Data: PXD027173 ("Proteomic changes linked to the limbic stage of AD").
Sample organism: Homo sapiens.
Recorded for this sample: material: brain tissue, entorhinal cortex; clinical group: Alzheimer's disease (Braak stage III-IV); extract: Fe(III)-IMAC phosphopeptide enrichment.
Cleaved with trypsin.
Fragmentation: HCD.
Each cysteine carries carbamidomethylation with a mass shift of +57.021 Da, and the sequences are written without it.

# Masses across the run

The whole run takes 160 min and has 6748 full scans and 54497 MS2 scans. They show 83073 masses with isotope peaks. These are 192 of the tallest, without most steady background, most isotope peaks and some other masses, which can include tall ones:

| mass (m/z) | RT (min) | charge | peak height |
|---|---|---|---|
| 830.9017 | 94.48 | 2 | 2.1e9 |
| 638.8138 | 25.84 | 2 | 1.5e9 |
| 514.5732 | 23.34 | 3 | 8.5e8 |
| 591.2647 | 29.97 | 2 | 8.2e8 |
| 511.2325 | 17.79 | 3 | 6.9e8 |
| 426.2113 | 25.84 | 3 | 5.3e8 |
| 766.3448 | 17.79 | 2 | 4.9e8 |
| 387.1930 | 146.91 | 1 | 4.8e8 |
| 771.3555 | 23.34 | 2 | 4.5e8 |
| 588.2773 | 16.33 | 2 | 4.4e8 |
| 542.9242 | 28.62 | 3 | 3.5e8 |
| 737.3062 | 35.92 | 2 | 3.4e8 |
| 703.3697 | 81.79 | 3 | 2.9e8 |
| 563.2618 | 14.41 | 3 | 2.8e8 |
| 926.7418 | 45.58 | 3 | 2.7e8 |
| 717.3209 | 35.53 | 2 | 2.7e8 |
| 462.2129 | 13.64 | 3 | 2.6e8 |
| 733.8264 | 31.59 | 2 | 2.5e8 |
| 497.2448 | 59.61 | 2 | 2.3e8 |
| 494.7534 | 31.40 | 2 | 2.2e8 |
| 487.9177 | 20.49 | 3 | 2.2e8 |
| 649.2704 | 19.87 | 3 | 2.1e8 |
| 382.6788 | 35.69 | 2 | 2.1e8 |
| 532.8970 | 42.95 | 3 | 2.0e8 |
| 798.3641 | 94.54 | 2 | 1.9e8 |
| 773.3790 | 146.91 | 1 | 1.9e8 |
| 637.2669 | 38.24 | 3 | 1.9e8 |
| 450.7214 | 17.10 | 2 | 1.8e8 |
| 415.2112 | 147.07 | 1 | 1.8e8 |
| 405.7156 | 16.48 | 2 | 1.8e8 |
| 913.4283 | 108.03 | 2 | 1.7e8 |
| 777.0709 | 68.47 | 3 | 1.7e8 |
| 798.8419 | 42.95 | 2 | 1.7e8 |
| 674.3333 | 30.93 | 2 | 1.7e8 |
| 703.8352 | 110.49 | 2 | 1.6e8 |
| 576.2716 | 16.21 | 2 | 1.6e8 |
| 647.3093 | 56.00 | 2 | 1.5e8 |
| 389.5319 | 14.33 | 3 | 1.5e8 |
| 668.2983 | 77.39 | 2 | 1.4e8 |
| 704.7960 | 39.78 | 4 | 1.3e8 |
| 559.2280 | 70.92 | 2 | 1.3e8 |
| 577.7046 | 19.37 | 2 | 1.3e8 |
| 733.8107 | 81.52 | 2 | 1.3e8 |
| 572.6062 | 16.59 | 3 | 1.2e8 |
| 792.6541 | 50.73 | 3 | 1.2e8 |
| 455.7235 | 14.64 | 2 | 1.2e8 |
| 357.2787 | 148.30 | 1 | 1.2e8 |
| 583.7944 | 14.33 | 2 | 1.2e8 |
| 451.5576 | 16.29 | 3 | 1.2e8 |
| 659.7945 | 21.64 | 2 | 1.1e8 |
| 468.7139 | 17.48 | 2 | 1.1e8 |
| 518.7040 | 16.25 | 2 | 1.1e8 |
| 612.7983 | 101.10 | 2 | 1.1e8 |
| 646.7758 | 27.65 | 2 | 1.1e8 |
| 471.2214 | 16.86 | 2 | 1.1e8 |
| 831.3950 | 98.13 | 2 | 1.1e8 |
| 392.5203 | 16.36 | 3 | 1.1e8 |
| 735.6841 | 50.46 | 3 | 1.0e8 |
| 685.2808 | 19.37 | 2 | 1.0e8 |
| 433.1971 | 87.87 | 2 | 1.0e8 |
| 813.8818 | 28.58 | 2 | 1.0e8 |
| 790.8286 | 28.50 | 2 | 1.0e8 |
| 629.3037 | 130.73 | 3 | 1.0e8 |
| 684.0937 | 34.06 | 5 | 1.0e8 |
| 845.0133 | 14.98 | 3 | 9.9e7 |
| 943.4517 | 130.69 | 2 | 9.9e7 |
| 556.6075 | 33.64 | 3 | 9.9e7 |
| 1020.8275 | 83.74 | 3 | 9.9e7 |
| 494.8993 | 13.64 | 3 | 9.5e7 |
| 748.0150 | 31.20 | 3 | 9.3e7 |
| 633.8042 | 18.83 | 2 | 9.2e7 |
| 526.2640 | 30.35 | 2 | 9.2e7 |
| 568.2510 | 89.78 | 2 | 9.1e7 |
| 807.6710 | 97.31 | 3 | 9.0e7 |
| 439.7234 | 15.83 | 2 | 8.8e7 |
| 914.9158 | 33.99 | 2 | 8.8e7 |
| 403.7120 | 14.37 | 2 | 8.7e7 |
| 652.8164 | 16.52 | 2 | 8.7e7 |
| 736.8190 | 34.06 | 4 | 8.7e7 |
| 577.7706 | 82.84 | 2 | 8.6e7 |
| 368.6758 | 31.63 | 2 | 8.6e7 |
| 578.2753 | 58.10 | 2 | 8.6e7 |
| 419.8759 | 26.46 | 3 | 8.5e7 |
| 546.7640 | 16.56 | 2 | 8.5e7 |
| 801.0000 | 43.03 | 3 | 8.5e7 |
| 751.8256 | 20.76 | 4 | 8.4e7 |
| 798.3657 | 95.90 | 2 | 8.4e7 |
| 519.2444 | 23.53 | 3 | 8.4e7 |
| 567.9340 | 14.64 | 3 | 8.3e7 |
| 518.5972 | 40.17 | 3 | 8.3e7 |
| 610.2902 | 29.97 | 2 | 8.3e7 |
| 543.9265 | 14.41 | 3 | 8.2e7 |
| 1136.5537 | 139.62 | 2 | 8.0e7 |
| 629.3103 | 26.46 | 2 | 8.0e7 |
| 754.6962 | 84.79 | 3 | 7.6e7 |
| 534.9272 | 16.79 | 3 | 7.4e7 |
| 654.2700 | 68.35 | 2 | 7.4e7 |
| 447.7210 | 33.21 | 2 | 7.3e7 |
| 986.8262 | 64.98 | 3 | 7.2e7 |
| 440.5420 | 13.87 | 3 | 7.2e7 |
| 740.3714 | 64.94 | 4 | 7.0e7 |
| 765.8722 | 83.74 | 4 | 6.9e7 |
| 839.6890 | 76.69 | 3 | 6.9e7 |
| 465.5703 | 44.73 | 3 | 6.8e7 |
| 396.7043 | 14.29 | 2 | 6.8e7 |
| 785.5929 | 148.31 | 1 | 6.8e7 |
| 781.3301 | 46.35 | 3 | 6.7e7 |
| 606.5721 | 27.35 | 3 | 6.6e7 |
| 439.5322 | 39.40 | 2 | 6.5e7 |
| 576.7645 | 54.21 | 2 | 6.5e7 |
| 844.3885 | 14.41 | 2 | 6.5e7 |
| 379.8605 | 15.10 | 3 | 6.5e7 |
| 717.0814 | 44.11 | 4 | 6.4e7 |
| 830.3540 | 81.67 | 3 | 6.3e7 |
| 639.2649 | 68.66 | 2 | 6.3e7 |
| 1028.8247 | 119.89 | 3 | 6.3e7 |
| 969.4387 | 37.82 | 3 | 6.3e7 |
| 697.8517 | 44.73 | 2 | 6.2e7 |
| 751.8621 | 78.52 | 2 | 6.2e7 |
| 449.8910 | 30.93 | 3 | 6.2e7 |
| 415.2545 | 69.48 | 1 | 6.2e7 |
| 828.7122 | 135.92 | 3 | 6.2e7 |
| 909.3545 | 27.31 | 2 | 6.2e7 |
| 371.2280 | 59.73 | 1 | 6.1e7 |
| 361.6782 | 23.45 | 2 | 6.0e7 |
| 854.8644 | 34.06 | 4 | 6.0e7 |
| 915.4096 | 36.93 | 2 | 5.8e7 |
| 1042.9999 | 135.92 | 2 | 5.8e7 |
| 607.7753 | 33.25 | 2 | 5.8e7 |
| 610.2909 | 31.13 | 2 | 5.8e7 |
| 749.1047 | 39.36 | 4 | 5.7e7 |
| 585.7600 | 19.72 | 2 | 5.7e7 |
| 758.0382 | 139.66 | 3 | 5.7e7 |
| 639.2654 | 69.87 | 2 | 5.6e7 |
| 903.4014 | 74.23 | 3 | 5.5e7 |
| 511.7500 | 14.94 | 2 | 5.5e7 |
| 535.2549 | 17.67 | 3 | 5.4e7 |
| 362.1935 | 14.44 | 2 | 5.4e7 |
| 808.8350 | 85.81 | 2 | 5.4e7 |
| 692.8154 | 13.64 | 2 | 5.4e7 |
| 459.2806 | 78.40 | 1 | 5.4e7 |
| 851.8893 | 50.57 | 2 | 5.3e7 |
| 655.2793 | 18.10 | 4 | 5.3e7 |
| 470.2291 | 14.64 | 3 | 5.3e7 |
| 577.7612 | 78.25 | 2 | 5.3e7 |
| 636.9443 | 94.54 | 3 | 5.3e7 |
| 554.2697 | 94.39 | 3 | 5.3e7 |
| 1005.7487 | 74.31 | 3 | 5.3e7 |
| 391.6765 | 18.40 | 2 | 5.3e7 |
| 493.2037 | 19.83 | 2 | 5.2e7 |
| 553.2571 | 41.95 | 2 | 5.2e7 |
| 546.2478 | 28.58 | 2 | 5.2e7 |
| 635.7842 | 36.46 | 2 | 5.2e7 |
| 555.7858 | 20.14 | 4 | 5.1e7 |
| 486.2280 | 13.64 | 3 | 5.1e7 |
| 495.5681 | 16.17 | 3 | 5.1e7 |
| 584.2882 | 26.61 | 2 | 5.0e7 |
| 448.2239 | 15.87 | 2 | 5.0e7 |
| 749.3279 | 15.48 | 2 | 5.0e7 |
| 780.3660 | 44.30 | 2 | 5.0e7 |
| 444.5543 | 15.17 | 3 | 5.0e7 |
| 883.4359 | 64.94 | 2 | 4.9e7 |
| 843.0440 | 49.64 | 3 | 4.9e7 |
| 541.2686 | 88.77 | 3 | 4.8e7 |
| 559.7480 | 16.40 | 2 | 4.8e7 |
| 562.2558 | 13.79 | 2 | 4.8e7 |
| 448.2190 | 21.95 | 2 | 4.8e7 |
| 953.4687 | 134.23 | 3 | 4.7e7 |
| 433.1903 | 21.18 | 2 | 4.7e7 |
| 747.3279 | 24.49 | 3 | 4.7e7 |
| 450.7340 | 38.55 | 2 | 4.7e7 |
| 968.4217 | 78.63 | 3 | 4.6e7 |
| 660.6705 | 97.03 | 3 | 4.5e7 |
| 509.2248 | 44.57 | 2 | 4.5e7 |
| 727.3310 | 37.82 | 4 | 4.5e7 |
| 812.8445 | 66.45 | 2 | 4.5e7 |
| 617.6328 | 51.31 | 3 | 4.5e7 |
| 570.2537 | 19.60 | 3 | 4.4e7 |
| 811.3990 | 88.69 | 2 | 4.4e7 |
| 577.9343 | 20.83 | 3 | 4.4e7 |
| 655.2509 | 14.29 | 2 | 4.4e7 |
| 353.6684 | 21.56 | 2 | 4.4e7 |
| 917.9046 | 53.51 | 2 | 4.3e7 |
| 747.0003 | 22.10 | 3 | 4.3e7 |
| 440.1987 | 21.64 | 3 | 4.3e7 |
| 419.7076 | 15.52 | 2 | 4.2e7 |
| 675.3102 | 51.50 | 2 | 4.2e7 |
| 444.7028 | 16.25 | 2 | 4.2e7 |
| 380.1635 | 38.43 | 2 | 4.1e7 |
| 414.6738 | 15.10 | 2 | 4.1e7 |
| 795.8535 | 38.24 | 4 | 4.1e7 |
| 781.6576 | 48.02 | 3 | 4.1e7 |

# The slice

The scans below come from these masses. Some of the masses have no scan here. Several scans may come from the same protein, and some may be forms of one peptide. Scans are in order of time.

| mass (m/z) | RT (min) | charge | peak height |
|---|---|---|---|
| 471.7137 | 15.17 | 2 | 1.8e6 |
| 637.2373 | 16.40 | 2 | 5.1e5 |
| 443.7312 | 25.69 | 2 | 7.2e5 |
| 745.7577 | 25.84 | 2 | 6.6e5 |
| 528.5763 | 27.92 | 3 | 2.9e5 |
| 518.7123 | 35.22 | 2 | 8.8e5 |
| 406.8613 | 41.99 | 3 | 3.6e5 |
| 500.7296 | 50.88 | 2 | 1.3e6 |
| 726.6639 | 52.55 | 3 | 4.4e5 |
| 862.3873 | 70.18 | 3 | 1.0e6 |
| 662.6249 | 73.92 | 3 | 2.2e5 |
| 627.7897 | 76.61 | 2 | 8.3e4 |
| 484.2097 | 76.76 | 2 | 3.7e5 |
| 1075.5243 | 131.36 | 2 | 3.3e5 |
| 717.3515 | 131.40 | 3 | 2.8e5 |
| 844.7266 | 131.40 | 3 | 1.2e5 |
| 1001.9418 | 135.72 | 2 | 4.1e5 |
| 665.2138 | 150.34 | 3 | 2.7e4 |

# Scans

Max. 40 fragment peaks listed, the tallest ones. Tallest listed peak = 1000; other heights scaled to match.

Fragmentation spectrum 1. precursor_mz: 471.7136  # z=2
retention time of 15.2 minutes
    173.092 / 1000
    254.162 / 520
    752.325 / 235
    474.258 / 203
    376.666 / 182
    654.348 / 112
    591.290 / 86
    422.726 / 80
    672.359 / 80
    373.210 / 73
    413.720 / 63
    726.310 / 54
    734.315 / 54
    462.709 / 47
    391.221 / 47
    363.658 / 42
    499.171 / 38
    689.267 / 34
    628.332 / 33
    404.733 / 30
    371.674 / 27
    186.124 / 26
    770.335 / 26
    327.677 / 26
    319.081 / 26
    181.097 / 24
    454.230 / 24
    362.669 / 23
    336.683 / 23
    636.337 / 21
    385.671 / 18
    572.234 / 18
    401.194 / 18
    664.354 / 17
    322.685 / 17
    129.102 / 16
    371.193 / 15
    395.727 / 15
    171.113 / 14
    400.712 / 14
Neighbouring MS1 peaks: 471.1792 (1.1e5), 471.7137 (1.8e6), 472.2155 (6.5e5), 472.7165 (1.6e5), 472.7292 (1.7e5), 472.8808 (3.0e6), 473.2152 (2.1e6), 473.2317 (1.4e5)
Best hit: RPHT(+79.97)PTPG
Match confidence: good, 95%
From: Transformer-2 protein homolog beta (TRA2B, P62995)
Peak assignments: 173.09 is y2 | 371.19 is y4 | 689.27 is y6 | 254.16 is b2 | 391.22 is b3 | 572.23 is b4 | 770.34 is b6 | 385.67 is b6^2 | 454.23 is y5-H3PO4 | 591.29 is y6-H3PO4 | 373.21 is b3-H2O | 474.26 is b4-H3PO4 | 672.36 is b6-H3PO4 | 752.33 is b6-H2O | 336.68 is b6-H3PO4^2 | 376.67 is b6-H2O^2 | 422.73 is precursor-H3PO4^2 | 462.71 is precursor-H2O^2 | 319.08 is int HT(+79.97)

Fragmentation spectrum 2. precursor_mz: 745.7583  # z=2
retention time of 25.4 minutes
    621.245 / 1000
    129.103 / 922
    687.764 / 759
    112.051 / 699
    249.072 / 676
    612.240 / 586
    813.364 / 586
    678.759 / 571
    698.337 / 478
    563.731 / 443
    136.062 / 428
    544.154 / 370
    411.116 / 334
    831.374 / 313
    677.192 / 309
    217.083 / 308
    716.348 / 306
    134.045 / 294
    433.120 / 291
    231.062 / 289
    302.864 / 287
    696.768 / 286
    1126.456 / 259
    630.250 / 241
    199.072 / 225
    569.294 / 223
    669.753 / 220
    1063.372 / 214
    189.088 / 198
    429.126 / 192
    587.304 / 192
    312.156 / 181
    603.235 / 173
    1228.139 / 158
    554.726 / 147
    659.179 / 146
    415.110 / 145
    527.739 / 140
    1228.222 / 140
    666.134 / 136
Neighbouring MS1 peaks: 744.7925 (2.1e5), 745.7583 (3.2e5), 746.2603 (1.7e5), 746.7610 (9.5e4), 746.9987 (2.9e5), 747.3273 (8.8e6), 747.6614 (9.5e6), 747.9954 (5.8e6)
Best hit: ESLKEEDES(+79.97)DDD
Match confidence: firm, 99%
From: Proteasome subunit alpha type-3 (PSMA3, P25788)
Peak assignments: 134.05 is y1 | 249.07 is y2 | 217.08 is b2 | 587.30 is b5 | 716.35 is b6 | 831.37 is b7 | 231.06 is y2-H2O | 433.12 is y4-H3PO4 | 677.19 is y6-H3PO4 | 1063.37 is y9-H3PO4 | 199.07 is b2-H2O | 312.16 is b3-H2O | 569.29 is b5-H2O | 698.34 is b6-H2O | 813.36 is b7-H2O | 630.25 is b11-H3PO4^2 | 189.09 is a2 | 696.77 is precursor-H3PO4^2

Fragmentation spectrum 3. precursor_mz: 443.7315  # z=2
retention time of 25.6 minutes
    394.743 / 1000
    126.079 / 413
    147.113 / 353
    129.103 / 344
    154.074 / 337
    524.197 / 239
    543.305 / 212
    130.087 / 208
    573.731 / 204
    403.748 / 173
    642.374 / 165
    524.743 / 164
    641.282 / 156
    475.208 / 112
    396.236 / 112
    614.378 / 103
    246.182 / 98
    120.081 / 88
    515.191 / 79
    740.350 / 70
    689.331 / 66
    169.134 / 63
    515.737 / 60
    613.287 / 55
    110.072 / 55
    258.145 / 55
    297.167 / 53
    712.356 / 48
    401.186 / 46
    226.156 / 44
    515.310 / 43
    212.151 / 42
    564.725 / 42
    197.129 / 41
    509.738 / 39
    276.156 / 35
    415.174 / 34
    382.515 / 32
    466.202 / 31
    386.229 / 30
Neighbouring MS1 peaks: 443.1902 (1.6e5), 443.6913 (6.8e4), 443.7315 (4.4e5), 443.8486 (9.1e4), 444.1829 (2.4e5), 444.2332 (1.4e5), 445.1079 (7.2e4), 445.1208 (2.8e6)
Best hit: RAS(+79.97)VFVK
Match confidence: firm, 99%
From: Putative protein FAM10A4 (ST13P4, Q8IZP2) (or a close relative)
Peak assignments: 147.11 is y1 | 246.18 is y2 | 641.28 is b5 | 740.35 is b6 | 129.10 is y1-H2O | 130.09 is y1-NH3 | 712.36 is y6-H2O | 297.17 is b3-H3PO4 | 396.24 is b4-H3PO4 | 543.31 is b5-H3PO4 | 642.37 is b6-H3PO4 | 613.29 is a5 | 394.74 is precursor-H3PO4^2 | 120.08 is imm. F

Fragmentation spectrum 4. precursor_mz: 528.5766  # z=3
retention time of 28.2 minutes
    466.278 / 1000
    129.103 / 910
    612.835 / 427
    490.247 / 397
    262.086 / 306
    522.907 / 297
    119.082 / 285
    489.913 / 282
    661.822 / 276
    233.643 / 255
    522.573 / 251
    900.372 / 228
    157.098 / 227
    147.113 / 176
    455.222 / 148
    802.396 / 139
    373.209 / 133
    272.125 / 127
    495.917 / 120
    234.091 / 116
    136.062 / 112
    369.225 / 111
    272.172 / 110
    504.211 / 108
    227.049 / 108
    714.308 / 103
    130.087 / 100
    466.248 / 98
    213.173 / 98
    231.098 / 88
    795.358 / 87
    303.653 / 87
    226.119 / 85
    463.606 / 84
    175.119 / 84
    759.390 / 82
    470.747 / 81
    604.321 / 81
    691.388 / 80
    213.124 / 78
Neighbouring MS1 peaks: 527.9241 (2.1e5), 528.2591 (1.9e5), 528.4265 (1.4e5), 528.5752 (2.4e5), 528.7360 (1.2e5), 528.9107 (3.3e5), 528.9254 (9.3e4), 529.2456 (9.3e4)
Best hit: TCGPRPGS(+79.97)PQPPPR
Match confidence: good, 90%
From: Dendrin (DDN, O94850)
Peak assignments: 175.12 is y1 | 272.17 is y2 | 369.23 is y3 | 466.28 is y4 | 233.64 is y4^2 | 691.39 is y6 | 661.82 is y12^2 | 262.09 is b2 | 612.84 is y12-H3PO4^2 | 795.36 is b8-H3PO4 | 234.09 is a2 | 495.92 is precursor-H3PO4^3 | 522.57 is precursor-H2O^3 | 522.91 is precursor-NH3^3 | 226.12 is int PQ

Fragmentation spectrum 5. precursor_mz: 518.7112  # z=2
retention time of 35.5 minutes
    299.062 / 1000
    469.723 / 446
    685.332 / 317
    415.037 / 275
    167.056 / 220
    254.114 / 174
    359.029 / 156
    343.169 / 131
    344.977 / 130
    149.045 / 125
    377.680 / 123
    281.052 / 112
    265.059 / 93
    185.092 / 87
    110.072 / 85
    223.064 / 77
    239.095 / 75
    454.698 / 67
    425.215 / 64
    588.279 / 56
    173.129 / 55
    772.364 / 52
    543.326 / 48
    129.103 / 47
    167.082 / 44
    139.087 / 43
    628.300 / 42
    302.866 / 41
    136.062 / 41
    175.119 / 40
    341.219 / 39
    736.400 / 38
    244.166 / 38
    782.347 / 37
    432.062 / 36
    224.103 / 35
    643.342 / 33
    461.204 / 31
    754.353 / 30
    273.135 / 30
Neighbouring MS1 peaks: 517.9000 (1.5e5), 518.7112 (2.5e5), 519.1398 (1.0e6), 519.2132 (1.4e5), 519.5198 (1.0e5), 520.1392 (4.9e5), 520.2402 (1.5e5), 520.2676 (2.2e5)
Best hit: S(+79.97)PSPYYSR
Match confidence: good, 90%
Alternative assignments: SPS(+79.97)PYYSR - speculative, 5%
From: Transformer-2 protein homolog beta (TRA2B, P62995) (or a close relative)
Peak assignments for the first candidate: 175.12 is y1 | 425.22 is y3 | 588.28 is y4 | 685.33 is y5 | 343.17 is y5^2 | 772.36 is y6 | 265.06 is b2 | 754.35 is y6-H2O | 377.68 is y6-H2O^2 | 167.08 is b2-H3PO4 | 254.11 is b3-H3PO4 | 469.72 is precursor-H3PO4^2

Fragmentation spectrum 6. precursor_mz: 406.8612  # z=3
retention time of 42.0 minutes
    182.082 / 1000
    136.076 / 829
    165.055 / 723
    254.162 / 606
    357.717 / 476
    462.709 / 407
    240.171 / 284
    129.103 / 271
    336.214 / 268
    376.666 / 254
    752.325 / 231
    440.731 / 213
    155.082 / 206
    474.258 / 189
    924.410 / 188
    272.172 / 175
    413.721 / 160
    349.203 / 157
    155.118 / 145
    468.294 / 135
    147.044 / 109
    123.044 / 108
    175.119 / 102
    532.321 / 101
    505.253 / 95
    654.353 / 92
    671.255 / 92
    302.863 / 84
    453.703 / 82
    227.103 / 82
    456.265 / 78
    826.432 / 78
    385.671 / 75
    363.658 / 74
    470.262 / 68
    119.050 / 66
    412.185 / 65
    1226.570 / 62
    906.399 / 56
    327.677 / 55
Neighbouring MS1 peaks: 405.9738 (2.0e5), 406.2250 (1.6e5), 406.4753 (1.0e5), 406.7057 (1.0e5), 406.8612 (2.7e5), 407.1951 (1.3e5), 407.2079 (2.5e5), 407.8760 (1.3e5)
Best hit: RPHT(+79.97)PTPGIY
Match confidence: fair, 70%
Alternative assignments: RPHTPT(+79.97)PGIY - speculative, 10%
From: Transformer-2 protein homolog beta (TRA2B, P62995), if the peptide is right
Peak assignments for the first candidate: 182.08 is y1 | 254.16 is b2 | 385.67 is b6^2 | 924.41 is b8 | 462.71 is b8^2 | 474.26 is b4-H3PO4 | 752.33 is b6-H2O | 376.67 is b6-H2O^2 | 826.43 is b8-H3PO4 | 906.40 is b8-H2O | 413.72 is b8-H3PO4^2 | 453.70 is b8-H2O^2 | 470.26 is b9-H3PO4^2 | 155.08 is int PG | 136.08 is imm. Y

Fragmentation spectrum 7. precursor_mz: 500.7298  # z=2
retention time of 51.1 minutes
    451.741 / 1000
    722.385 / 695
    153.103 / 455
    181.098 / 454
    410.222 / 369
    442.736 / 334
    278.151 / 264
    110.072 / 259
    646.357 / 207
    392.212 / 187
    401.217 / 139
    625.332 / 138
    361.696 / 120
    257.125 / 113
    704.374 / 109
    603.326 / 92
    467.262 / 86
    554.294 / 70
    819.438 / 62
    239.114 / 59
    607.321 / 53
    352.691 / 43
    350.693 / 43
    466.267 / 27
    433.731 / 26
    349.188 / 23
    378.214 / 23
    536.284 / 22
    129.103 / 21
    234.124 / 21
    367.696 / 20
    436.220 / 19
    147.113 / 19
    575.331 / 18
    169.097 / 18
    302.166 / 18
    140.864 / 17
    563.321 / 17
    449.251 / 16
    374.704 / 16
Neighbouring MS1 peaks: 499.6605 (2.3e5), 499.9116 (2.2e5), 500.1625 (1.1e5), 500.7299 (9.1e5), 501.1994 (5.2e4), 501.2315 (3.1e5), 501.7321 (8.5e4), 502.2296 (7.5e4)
Best hit: T(+79.97)PPASPLHT
Match confidence: firm, 99%
From: Copine-5 (CPNE5, Q9HCH3)
Peak assignments: 257.13 is y2 | 467.26 is y4 | 554.29 is y5 | 625.33 is y6 | 722.39 is y7 | 361.70 is y7^2 | 819.44 is y8 | 410.22 is y8^2 | 239.11 is y2-H2O | 449.25 is y4-H2O | 536.28 is y5-H2O | 607.32 is y6-H2O | 704.37 is y7-H2O | 352.69 is y7-H2O^2 | 401.22 is y8-H2O^2 | 181.10 is b2-H3PO4 | 278.15 is b3-H3PO4 | 349.19 is b4-H3PO4 | 436.22 is b5-H3PO4 | 646.36 is b7-H3PO4 | 392.21 is b8-H3PO4^2 | 451.74 is precursor-H3PO4^2 | 169.10 is int PA | 466.27 is int PASPL | 563.32 is int PPASPL | 603.33 is int PASPLH | 110.07 is imm. H

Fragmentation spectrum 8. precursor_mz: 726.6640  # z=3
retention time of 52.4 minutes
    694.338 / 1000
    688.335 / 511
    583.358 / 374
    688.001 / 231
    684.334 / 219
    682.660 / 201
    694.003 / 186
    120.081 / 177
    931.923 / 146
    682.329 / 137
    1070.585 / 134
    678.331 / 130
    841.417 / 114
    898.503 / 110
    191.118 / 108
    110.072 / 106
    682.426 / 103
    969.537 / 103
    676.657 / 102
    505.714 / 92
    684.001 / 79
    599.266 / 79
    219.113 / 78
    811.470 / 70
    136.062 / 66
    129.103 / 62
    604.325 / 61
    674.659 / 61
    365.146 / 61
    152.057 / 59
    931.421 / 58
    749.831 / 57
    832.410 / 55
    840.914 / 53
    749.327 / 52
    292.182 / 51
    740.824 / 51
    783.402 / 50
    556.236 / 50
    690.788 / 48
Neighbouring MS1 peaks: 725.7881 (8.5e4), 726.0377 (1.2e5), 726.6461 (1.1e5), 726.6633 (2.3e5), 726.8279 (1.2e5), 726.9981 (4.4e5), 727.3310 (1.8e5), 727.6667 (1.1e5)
Best hit: S(+79.97)SDKDGDSVHTASEVPLTPR
Match confidence: tentative, 55%
Alternative assignments: SS(+79.97)DKDGDSVHTASEVPLTPR - speculative, 35%
From: Synaptotagmin-17 (SYT17, Q9BSW7)
Peak assignments for the first candidate: 583.36 is y5 | 292.18 is y5^2 | 682.43 is y6 | 811.47 is y7 | 898.50 is y8 | 969.54 is y9 | 1070.59 is y10 | 604.33 is y11^2 | 783.40 is y15^2 | 840.91 is y16^2 | 505.71 is b10-H3PO4^2 | 556.24 is b11-H3PO4^2 | 749.33 is b15-H3PO4^2 | 694.00 is precursor-H3PO4^3 | 110.07 is imm. H | 749.83 is b15-H3PO4^2 iso1

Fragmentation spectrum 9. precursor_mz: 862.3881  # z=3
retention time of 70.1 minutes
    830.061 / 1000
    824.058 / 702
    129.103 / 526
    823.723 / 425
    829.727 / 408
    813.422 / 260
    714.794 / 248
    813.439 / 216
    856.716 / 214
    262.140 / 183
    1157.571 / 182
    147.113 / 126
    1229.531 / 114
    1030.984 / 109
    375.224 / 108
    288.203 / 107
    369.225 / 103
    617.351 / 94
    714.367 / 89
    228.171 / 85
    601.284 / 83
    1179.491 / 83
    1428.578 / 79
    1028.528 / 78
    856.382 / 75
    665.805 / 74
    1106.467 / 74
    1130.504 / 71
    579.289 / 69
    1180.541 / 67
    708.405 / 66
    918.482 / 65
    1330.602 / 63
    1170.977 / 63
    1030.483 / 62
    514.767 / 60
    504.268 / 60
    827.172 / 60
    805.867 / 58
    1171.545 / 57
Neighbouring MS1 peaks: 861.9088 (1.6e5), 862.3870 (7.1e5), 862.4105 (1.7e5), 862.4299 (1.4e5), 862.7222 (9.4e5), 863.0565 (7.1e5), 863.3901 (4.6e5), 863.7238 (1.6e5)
Best hit: KVEEDLKADEPSSEES(+79.97)DLEIDK
Match confidence: tentative, 55%
Alternative assignments: KVEEDLKADEPSS(+79.97)EESDLEIDK - speculative, 20%; KVEEDLKADEPS(+79.97)SEESDLEIDK - speculative, 15%
From: Putative protein FAM10A4 (ST13P4, Q8IZP2) (or a close relative)
Peak assignments for the first candidate: 147.11 is y1 | 262.14 is y2 | 375.22 is y3 | 504.27 is y4 | 617.35 is y5 | 1428.58 is y12 | 714.79 is y12^2 | 1179.49 is y20^2 | 228.17 is b2 | 601.28 is b5 | 714.37 is b6 | 1028.53 is b9 | 514.77 is b9^2 | 1157.57 is b10 | 579.29 is b10^2 | 129.10 is y1-H2O | 1330.60 is y12-H3PO4 | 665.81 is y12-H3PO4^2 | 1106.47 is y19-NH3^2 | 1130.50 is y20-H3PO4^2 | 1170.98 is y20-NH3^2 | 829.73 is precursor-H3PO4^3 | 856.38 is precursor-H2O^3 | 856.72 is precursor-NH3^3 | 830.06 is precursor-H3PO4^3 iso1

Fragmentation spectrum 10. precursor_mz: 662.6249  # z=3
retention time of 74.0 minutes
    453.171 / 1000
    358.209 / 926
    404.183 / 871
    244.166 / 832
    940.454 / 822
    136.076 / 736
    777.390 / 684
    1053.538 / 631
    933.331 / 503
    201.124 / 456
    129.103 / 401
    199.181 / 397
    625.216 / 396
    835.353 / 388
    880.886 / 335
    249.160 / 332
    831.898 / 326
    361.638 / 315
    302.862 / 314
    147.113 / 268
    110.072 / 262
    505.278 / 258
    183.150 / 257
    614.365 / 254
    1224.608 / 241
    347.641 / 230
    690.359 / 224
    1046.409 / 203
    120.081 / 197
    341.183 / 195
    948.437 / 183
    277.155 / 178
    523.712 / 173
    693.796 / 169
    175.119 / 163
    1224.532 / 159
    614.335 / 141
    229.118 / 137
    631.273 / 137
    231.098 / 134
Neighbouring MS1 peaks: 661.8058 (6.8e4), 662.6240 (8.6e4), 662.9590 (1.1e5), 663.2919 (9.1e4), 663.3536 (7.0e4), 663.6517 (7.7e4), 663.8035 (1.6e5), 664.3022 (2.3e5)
Best hit: CGGHSGS(+79.97)PILYSNAFPNK
Match confidence: good, 85%
Alternative assignments: CGGHS(+79.97)GSPILYSNAFPNK - speculative, 15%
From: Protein DOP1A (DOP1A, Q5JWR5)
Peak assignments for the first candidate: 147.11 is y1 | 358.21 is y3 | 505.28 is y4 | 690.36 is y6 | 777.39 is y7 | 940.45 is y8 | 1053.54 is y9 | 933.33 is b9 | 1046.41 is b10 | 523.71 is b10^2 | 129.10 is y1-H2O | 341.18 is y3-NH3 | 625.22 is b7-H3PO4 | 361.64 is b8-H3PO4^2 | 835.35 is b9-H3PO4 | 948.44 is b10-H3PO4 | 249.16 is int LY-CO | 277.16 is int LY | 110.07 is imm. H | 120.08 is imm. F | 136.08 is imm. Y

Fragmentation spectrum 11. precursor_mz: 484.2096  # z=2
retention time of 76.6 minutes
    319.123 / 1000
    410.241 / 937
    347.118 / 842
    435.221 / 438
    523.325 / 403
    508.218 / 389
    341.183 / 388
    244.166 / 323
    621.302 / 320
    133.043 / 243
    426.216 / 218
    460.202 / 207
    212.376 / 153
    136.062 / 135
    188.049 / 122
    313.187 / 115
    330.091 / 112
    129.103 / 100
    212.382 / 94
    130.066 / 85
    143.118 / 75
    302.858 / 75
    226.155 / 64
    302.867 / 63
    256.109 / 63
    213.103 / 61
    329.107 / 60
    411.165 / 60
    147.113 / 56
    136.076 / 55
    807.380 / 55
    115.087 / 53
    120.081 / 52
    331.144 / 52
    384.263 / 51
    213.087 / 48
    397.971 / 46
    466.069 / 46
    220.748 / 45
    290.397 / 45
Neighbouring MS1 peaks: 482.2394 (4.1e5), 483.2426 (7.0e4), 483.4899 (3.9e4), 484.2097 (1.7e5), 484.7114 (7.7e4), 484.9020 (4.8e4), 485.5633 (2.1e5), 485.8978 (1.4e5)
Best hit: CWIPS(+79.97)PK
Match confidence: firm, 99%
From: Dendrin (DDN, O94850)
Peak assignments: 147.11 is y1 | 244.17 is y2 | 411.17 is y3 | 508.22 is y4 | 621.30 is y5 | 807.38 is y6 | 347.12 is b2 | 460.20 is b3 | 129.10 is y1-H2O | 226.16 is y2-H2O | 313.19 is y3-H3PO4 | 410.24 is y4-H3PO4 | 523.33 is y5-H3PO4 | 329.11 is b2-H2O | 133.04 is a1 | 319.12 is a2 | 435.22 is precursor-H3PO4^2

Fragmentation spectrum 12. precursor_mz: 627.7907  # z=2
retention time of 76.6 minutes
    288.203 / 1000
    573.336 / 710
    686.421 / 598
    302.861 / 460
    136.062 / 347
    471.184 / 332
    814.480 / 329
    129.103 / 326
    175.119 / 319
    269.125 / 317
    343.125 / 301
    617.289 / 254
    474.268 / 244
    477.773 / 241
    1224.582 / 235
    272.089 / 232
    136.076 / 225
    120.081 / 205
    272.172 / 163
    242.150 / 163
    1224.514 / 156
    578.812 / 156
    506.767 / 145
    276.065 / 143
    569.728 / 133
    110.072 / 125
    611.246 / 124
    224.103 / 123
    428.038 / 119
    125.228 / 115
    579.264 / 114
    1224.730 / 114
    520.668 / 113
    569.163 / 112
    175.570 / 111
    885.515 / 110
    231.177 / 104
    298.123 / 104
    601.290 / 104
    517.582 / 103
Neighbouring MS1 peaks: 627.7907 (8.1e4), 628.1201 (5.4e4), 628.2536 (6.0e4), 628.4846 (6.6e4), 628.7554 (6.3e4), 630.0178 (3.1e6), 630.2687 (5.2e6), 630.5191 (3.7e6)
Best hit: SDS(+79.97)AQIVADIR
Match confidence: good, 90%
Alternative assignments: S(+79.97)DSAQIVADIR - speculative, 10%
From: DNA-binding protein SMUBP-2 (IGHMBP2, P38935)
Peak assignments for the first candidate: 175.12 is y1 | 288.20 is y2 | 474.27 is y4 | 573.34 is y5 | 686.42 is y6 | 814.48 is y7 | 885.52 is y8 | 569.16 is b5 | 477.77 is y9-H3PO4^2 | 272.09 is b3-H3PO4 | 343.13 is b4-H3PO4 | 471.18 is b5-H3PO4 | 242.15 is int QI

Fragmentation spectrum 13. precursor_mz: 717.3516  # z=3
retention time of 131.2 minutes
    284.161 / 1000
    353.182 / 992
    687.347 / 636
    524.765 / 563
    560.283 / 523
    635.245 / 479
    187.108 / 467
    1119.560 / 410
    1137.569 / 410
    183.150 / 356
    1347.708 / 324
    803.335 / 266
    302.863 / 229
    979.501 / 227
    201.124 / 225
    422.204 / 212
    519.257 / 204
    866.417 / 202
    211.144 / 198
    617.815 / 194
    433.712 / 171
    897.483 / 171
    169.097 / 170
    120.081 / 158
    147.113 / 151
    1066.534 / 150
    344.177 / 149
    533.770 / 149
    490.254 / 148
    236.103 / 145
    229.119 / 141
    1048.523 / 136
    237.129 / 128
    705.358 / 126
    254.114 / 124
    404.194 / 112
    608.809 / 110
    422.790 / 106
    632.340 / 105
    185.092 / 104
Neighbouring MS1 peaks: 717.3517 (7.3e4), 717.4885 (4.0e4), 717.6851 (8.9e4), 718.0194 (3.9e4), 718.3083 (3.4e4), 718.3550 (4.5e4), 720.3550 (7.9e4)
Best hit: NPLFDHAALSAPLPAPSS(+79.97)PPA
Match confidence: good, 95%
From: Neural proliferation differentiation and control protein 1 (NPDC1, Q9NQX5)
Peak assignments: 187.11 is y2 | 284.16 is y3 | 635.25 is y6 | 803.34 is y8 | 866.42 is b8 | 433.71 is b8^2 | 979.50 is b9 | 490.25 is b9^2 | 1066.53 is b10 | 533.77 is b10^2 | 1137.57 is b11 | 617.82 is b12^2 | 1347.71 is b13 | 169.10 is y2-H2O | 353.18 is y4-H3PO4 | 705.36 is y8-H3PO4 | 1048.52 is b10-H2O | 524.77 is b10-H2O^2 | 1119.56 is b11-H2O | 560.28 is b11-H2O^2 | 608.81 is b12-H2O^2 | 183.15 is int PL-CO | 185.09 is int PS | 201.12 is int LS | 211.14 is int PL | 120.08 is imm. F

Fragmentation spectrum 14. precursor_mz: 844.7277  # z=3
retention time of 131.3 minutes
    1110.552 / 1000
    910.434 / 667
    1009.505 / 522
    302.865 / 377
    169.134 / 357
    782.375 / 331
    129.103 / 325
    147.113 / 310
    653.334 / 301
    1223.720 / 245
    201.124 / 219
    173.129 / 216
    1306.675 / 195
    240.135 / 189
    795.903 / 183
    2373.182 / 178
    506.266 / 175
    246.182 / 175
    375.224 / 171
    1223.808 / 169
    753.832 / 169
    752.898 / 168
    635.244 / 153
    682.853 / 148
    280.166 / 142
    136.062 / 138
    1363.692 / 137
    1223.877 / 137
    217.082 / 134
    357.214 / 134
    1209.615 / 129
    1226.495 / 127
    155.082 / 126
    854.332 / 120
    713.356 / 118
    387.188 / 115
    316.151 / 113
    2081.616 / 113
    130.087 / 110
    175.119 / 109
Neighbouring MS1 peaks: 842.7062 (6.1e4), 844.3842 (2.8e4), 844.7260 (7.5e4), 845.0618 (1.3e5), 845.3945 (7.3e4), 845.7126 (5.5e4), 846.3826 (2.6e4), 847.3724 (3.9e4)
Best hit: QKS(+79.97)LDSDLSDGPVTVQEFMEVK
Match confidence: good, 85%
Alternative assignments: QKSLDS(+79.97)DLSDGPVTVQEFMEVK - speculative, 15%
From: ARF GTPase-activating protein GIT2 (GIT2, Q14161)
Peak assignments for the first candidate: 147.11 is y1 | 246.18 is y2 | 375.22 is y3 | 506.27 is y4 | 653.33 is y5 | 782.38 is y6 | 910.43 is y7 | 1009.51 is y8 | 1110.55 is y9 | 1209.62 is y10 | 1306.68 is y11 | 1363.69 is y12 | 854.33 is b7 | 1226.50 is b11 | 129.10 is y1-H2O | 130.09 is y1-NH3 | 357.21 is y3-H2O | 240.14 is b2-NH3 | 635.24 is b5-NH3 | 155.08 is int GP | 173.13 is int LS-CO | 201.12 is int LS | 316.15 is int LDS

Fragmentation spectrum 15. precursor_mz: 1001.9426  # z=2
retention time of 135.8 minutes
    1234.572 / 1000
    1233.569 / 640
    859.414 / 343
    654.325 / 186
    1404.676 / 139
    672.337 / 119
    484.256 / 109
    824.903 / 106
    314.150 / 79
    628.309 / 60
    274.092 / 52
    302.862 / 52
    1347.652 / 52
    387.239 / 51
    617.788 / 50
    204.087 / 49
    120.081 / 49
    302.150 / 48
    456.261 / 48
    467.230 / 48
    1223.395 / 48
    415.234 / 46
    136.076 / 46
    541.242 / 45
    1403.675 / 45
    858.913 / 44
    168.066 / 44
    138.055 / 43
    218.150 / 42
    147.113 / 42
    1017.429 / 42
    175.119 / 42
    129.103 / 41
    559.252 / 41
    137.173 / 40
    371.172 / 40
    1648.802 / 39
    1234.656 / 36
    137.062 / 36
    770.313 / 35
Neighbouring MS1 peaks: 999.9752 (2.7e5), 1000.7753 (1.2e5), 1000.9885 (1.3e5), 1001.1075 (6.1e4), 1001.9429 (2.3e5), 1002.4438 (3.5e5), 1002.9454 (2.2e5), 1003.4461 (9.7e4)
Best hit: STS(+79.97)PFGIPEEASEMLEAK
Match confidence: fair, 80%
Alternative assignments: S(+79.97)TSPFGIPEEASEMLEAK - speculative, 5%
From: G-protein coupled receptor-associated sorting protein 2 (GPRASP2, Q96D09)
Peak assignments for the first candidate: 147.11 is y1 | 218.15 is y2 | 1233.57 is y11 | 1403.68 is y13 | 770.31 is b7 | 129.10 is y1-H2O | 858.91 is y16-H3PO4^2 | 559.25 is b6-H3PO4 | 672.34 is b7-H3PO4 | 302.15 is int PFG | 415.23 is int PFGI | 120.08 is imm. F

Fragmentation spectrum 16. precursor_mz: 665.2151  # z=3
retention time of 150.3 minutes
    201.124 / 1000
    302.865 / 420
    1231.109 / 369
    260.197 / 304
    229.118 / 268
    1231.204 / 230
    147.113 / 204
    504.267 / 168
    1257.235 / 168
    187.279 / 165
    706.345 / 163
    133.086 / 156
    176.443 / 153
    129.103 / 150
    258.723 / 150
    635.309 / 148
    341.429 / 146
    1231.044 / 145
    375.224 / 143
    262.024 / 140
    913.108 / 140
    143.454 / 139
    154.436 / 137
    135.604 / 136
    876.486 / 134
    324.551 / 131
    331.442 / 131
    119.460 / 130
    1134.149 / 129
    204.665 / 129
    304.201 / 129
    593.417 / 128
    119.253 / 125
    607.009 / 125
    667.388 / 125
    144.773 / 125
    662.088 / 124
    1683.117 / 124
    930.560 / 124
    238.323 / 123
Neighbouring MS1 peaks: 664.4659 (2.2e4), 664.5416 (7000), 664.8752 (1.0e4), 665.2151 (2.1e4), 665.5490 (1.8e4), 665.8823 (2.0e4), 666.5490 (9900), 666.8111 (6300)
Best hit: no confident match

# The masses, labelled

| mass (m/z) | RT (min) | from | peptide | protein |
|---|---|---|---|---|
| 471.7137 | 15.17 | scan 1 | RPHT(+79.97)PTPG | TRA2B |
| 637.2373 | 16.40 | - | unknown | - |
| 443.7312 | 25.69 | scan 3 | RAS(+79.97)VFVK | ST13P4 (or a close relative) |
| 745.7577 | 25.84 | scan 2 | ESLKEEDES(+79.97)DDD | PSMA3 |
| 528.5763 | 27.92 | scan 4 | TCGPRPGS(+79.97)PQPPPR | DDN |
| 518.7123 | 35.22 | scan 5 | S(+79.97)PSPYYSR (site uncertain) | TRA2B (or a close relative) |
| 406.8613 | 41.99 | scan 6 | RPHT(+79.97)PTPGIY (uncertain) | TRA2B, if the peptide is right |
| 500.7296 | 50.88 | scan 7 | T(+79.97)PPASPLHT | CPNE5 |
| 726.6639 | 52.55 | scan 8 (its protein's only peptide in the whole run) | S(+79.97)SDKDGDSVHTASEVPLTPR (site uncertain) | SYT17 (rests on one peptide) |
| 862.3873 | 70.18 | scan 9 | KVEEDLKADEPSSEES(+79.97)DLEIDK (site uncertain) | ST13P4 (or a close relative) |
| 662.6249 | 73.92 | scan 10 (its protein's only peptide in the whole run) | CGGHSGS(+79.97)PILYSNAFPNK (site uncertain) | DOP1A (rests on one peptide) |
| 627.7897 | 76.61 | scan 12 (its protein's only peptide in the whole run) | SDS(+79.97)AQIVADIR (site uncertain) | IGHMBP2 (rests on one peptide) |
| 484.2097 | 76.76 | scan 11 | CWIPS(+79.97)PK | DDN |
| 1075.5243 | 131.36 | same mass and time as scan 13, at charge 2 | NPLFDHAALSAPLPAPSS(+79.97)PPA | NPDC1 |
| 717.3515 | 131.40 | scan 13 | NPLFDHAALSAPLPAPSS(+79.97)PPA | NPDC1 |
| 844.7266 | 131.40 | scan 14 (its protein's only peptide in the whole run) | QKS(+79.97)LDSDLSDGPVTVQEFMEVK (site uncertain) | GIT2 (rests on one peptide) |
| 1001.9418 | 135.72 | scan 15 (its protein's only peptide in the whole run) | STS(+79.97)PFGIPEEASEMLEAK (site uncertain) | GPRASP2 (rests on one peptide) |
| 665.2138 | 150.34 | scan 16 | unknown | - |

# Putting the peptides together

- Scans 1 and 5: 2 peptides of Transformer-2 protein homolog beta (TRA2B, P62995). These scans cover residues 198-205 and 264-271 of its 288 residues. 1 of the peptides could also come from a close relative. Scan 6 may belong here too.
- Scans 3 and 9: 2 peptides of Putative protein FAM10A4 (ST13P4, Q8IZP2). These scans cover residues 60-81 and 150-156 of its 240 residues. Each could also come from a close relative.
- Scans 4 and 11: 2 peptides of Dendrin (DDN, O94850). These scans cover residues 70-83 and 385-391 of its 711 residues.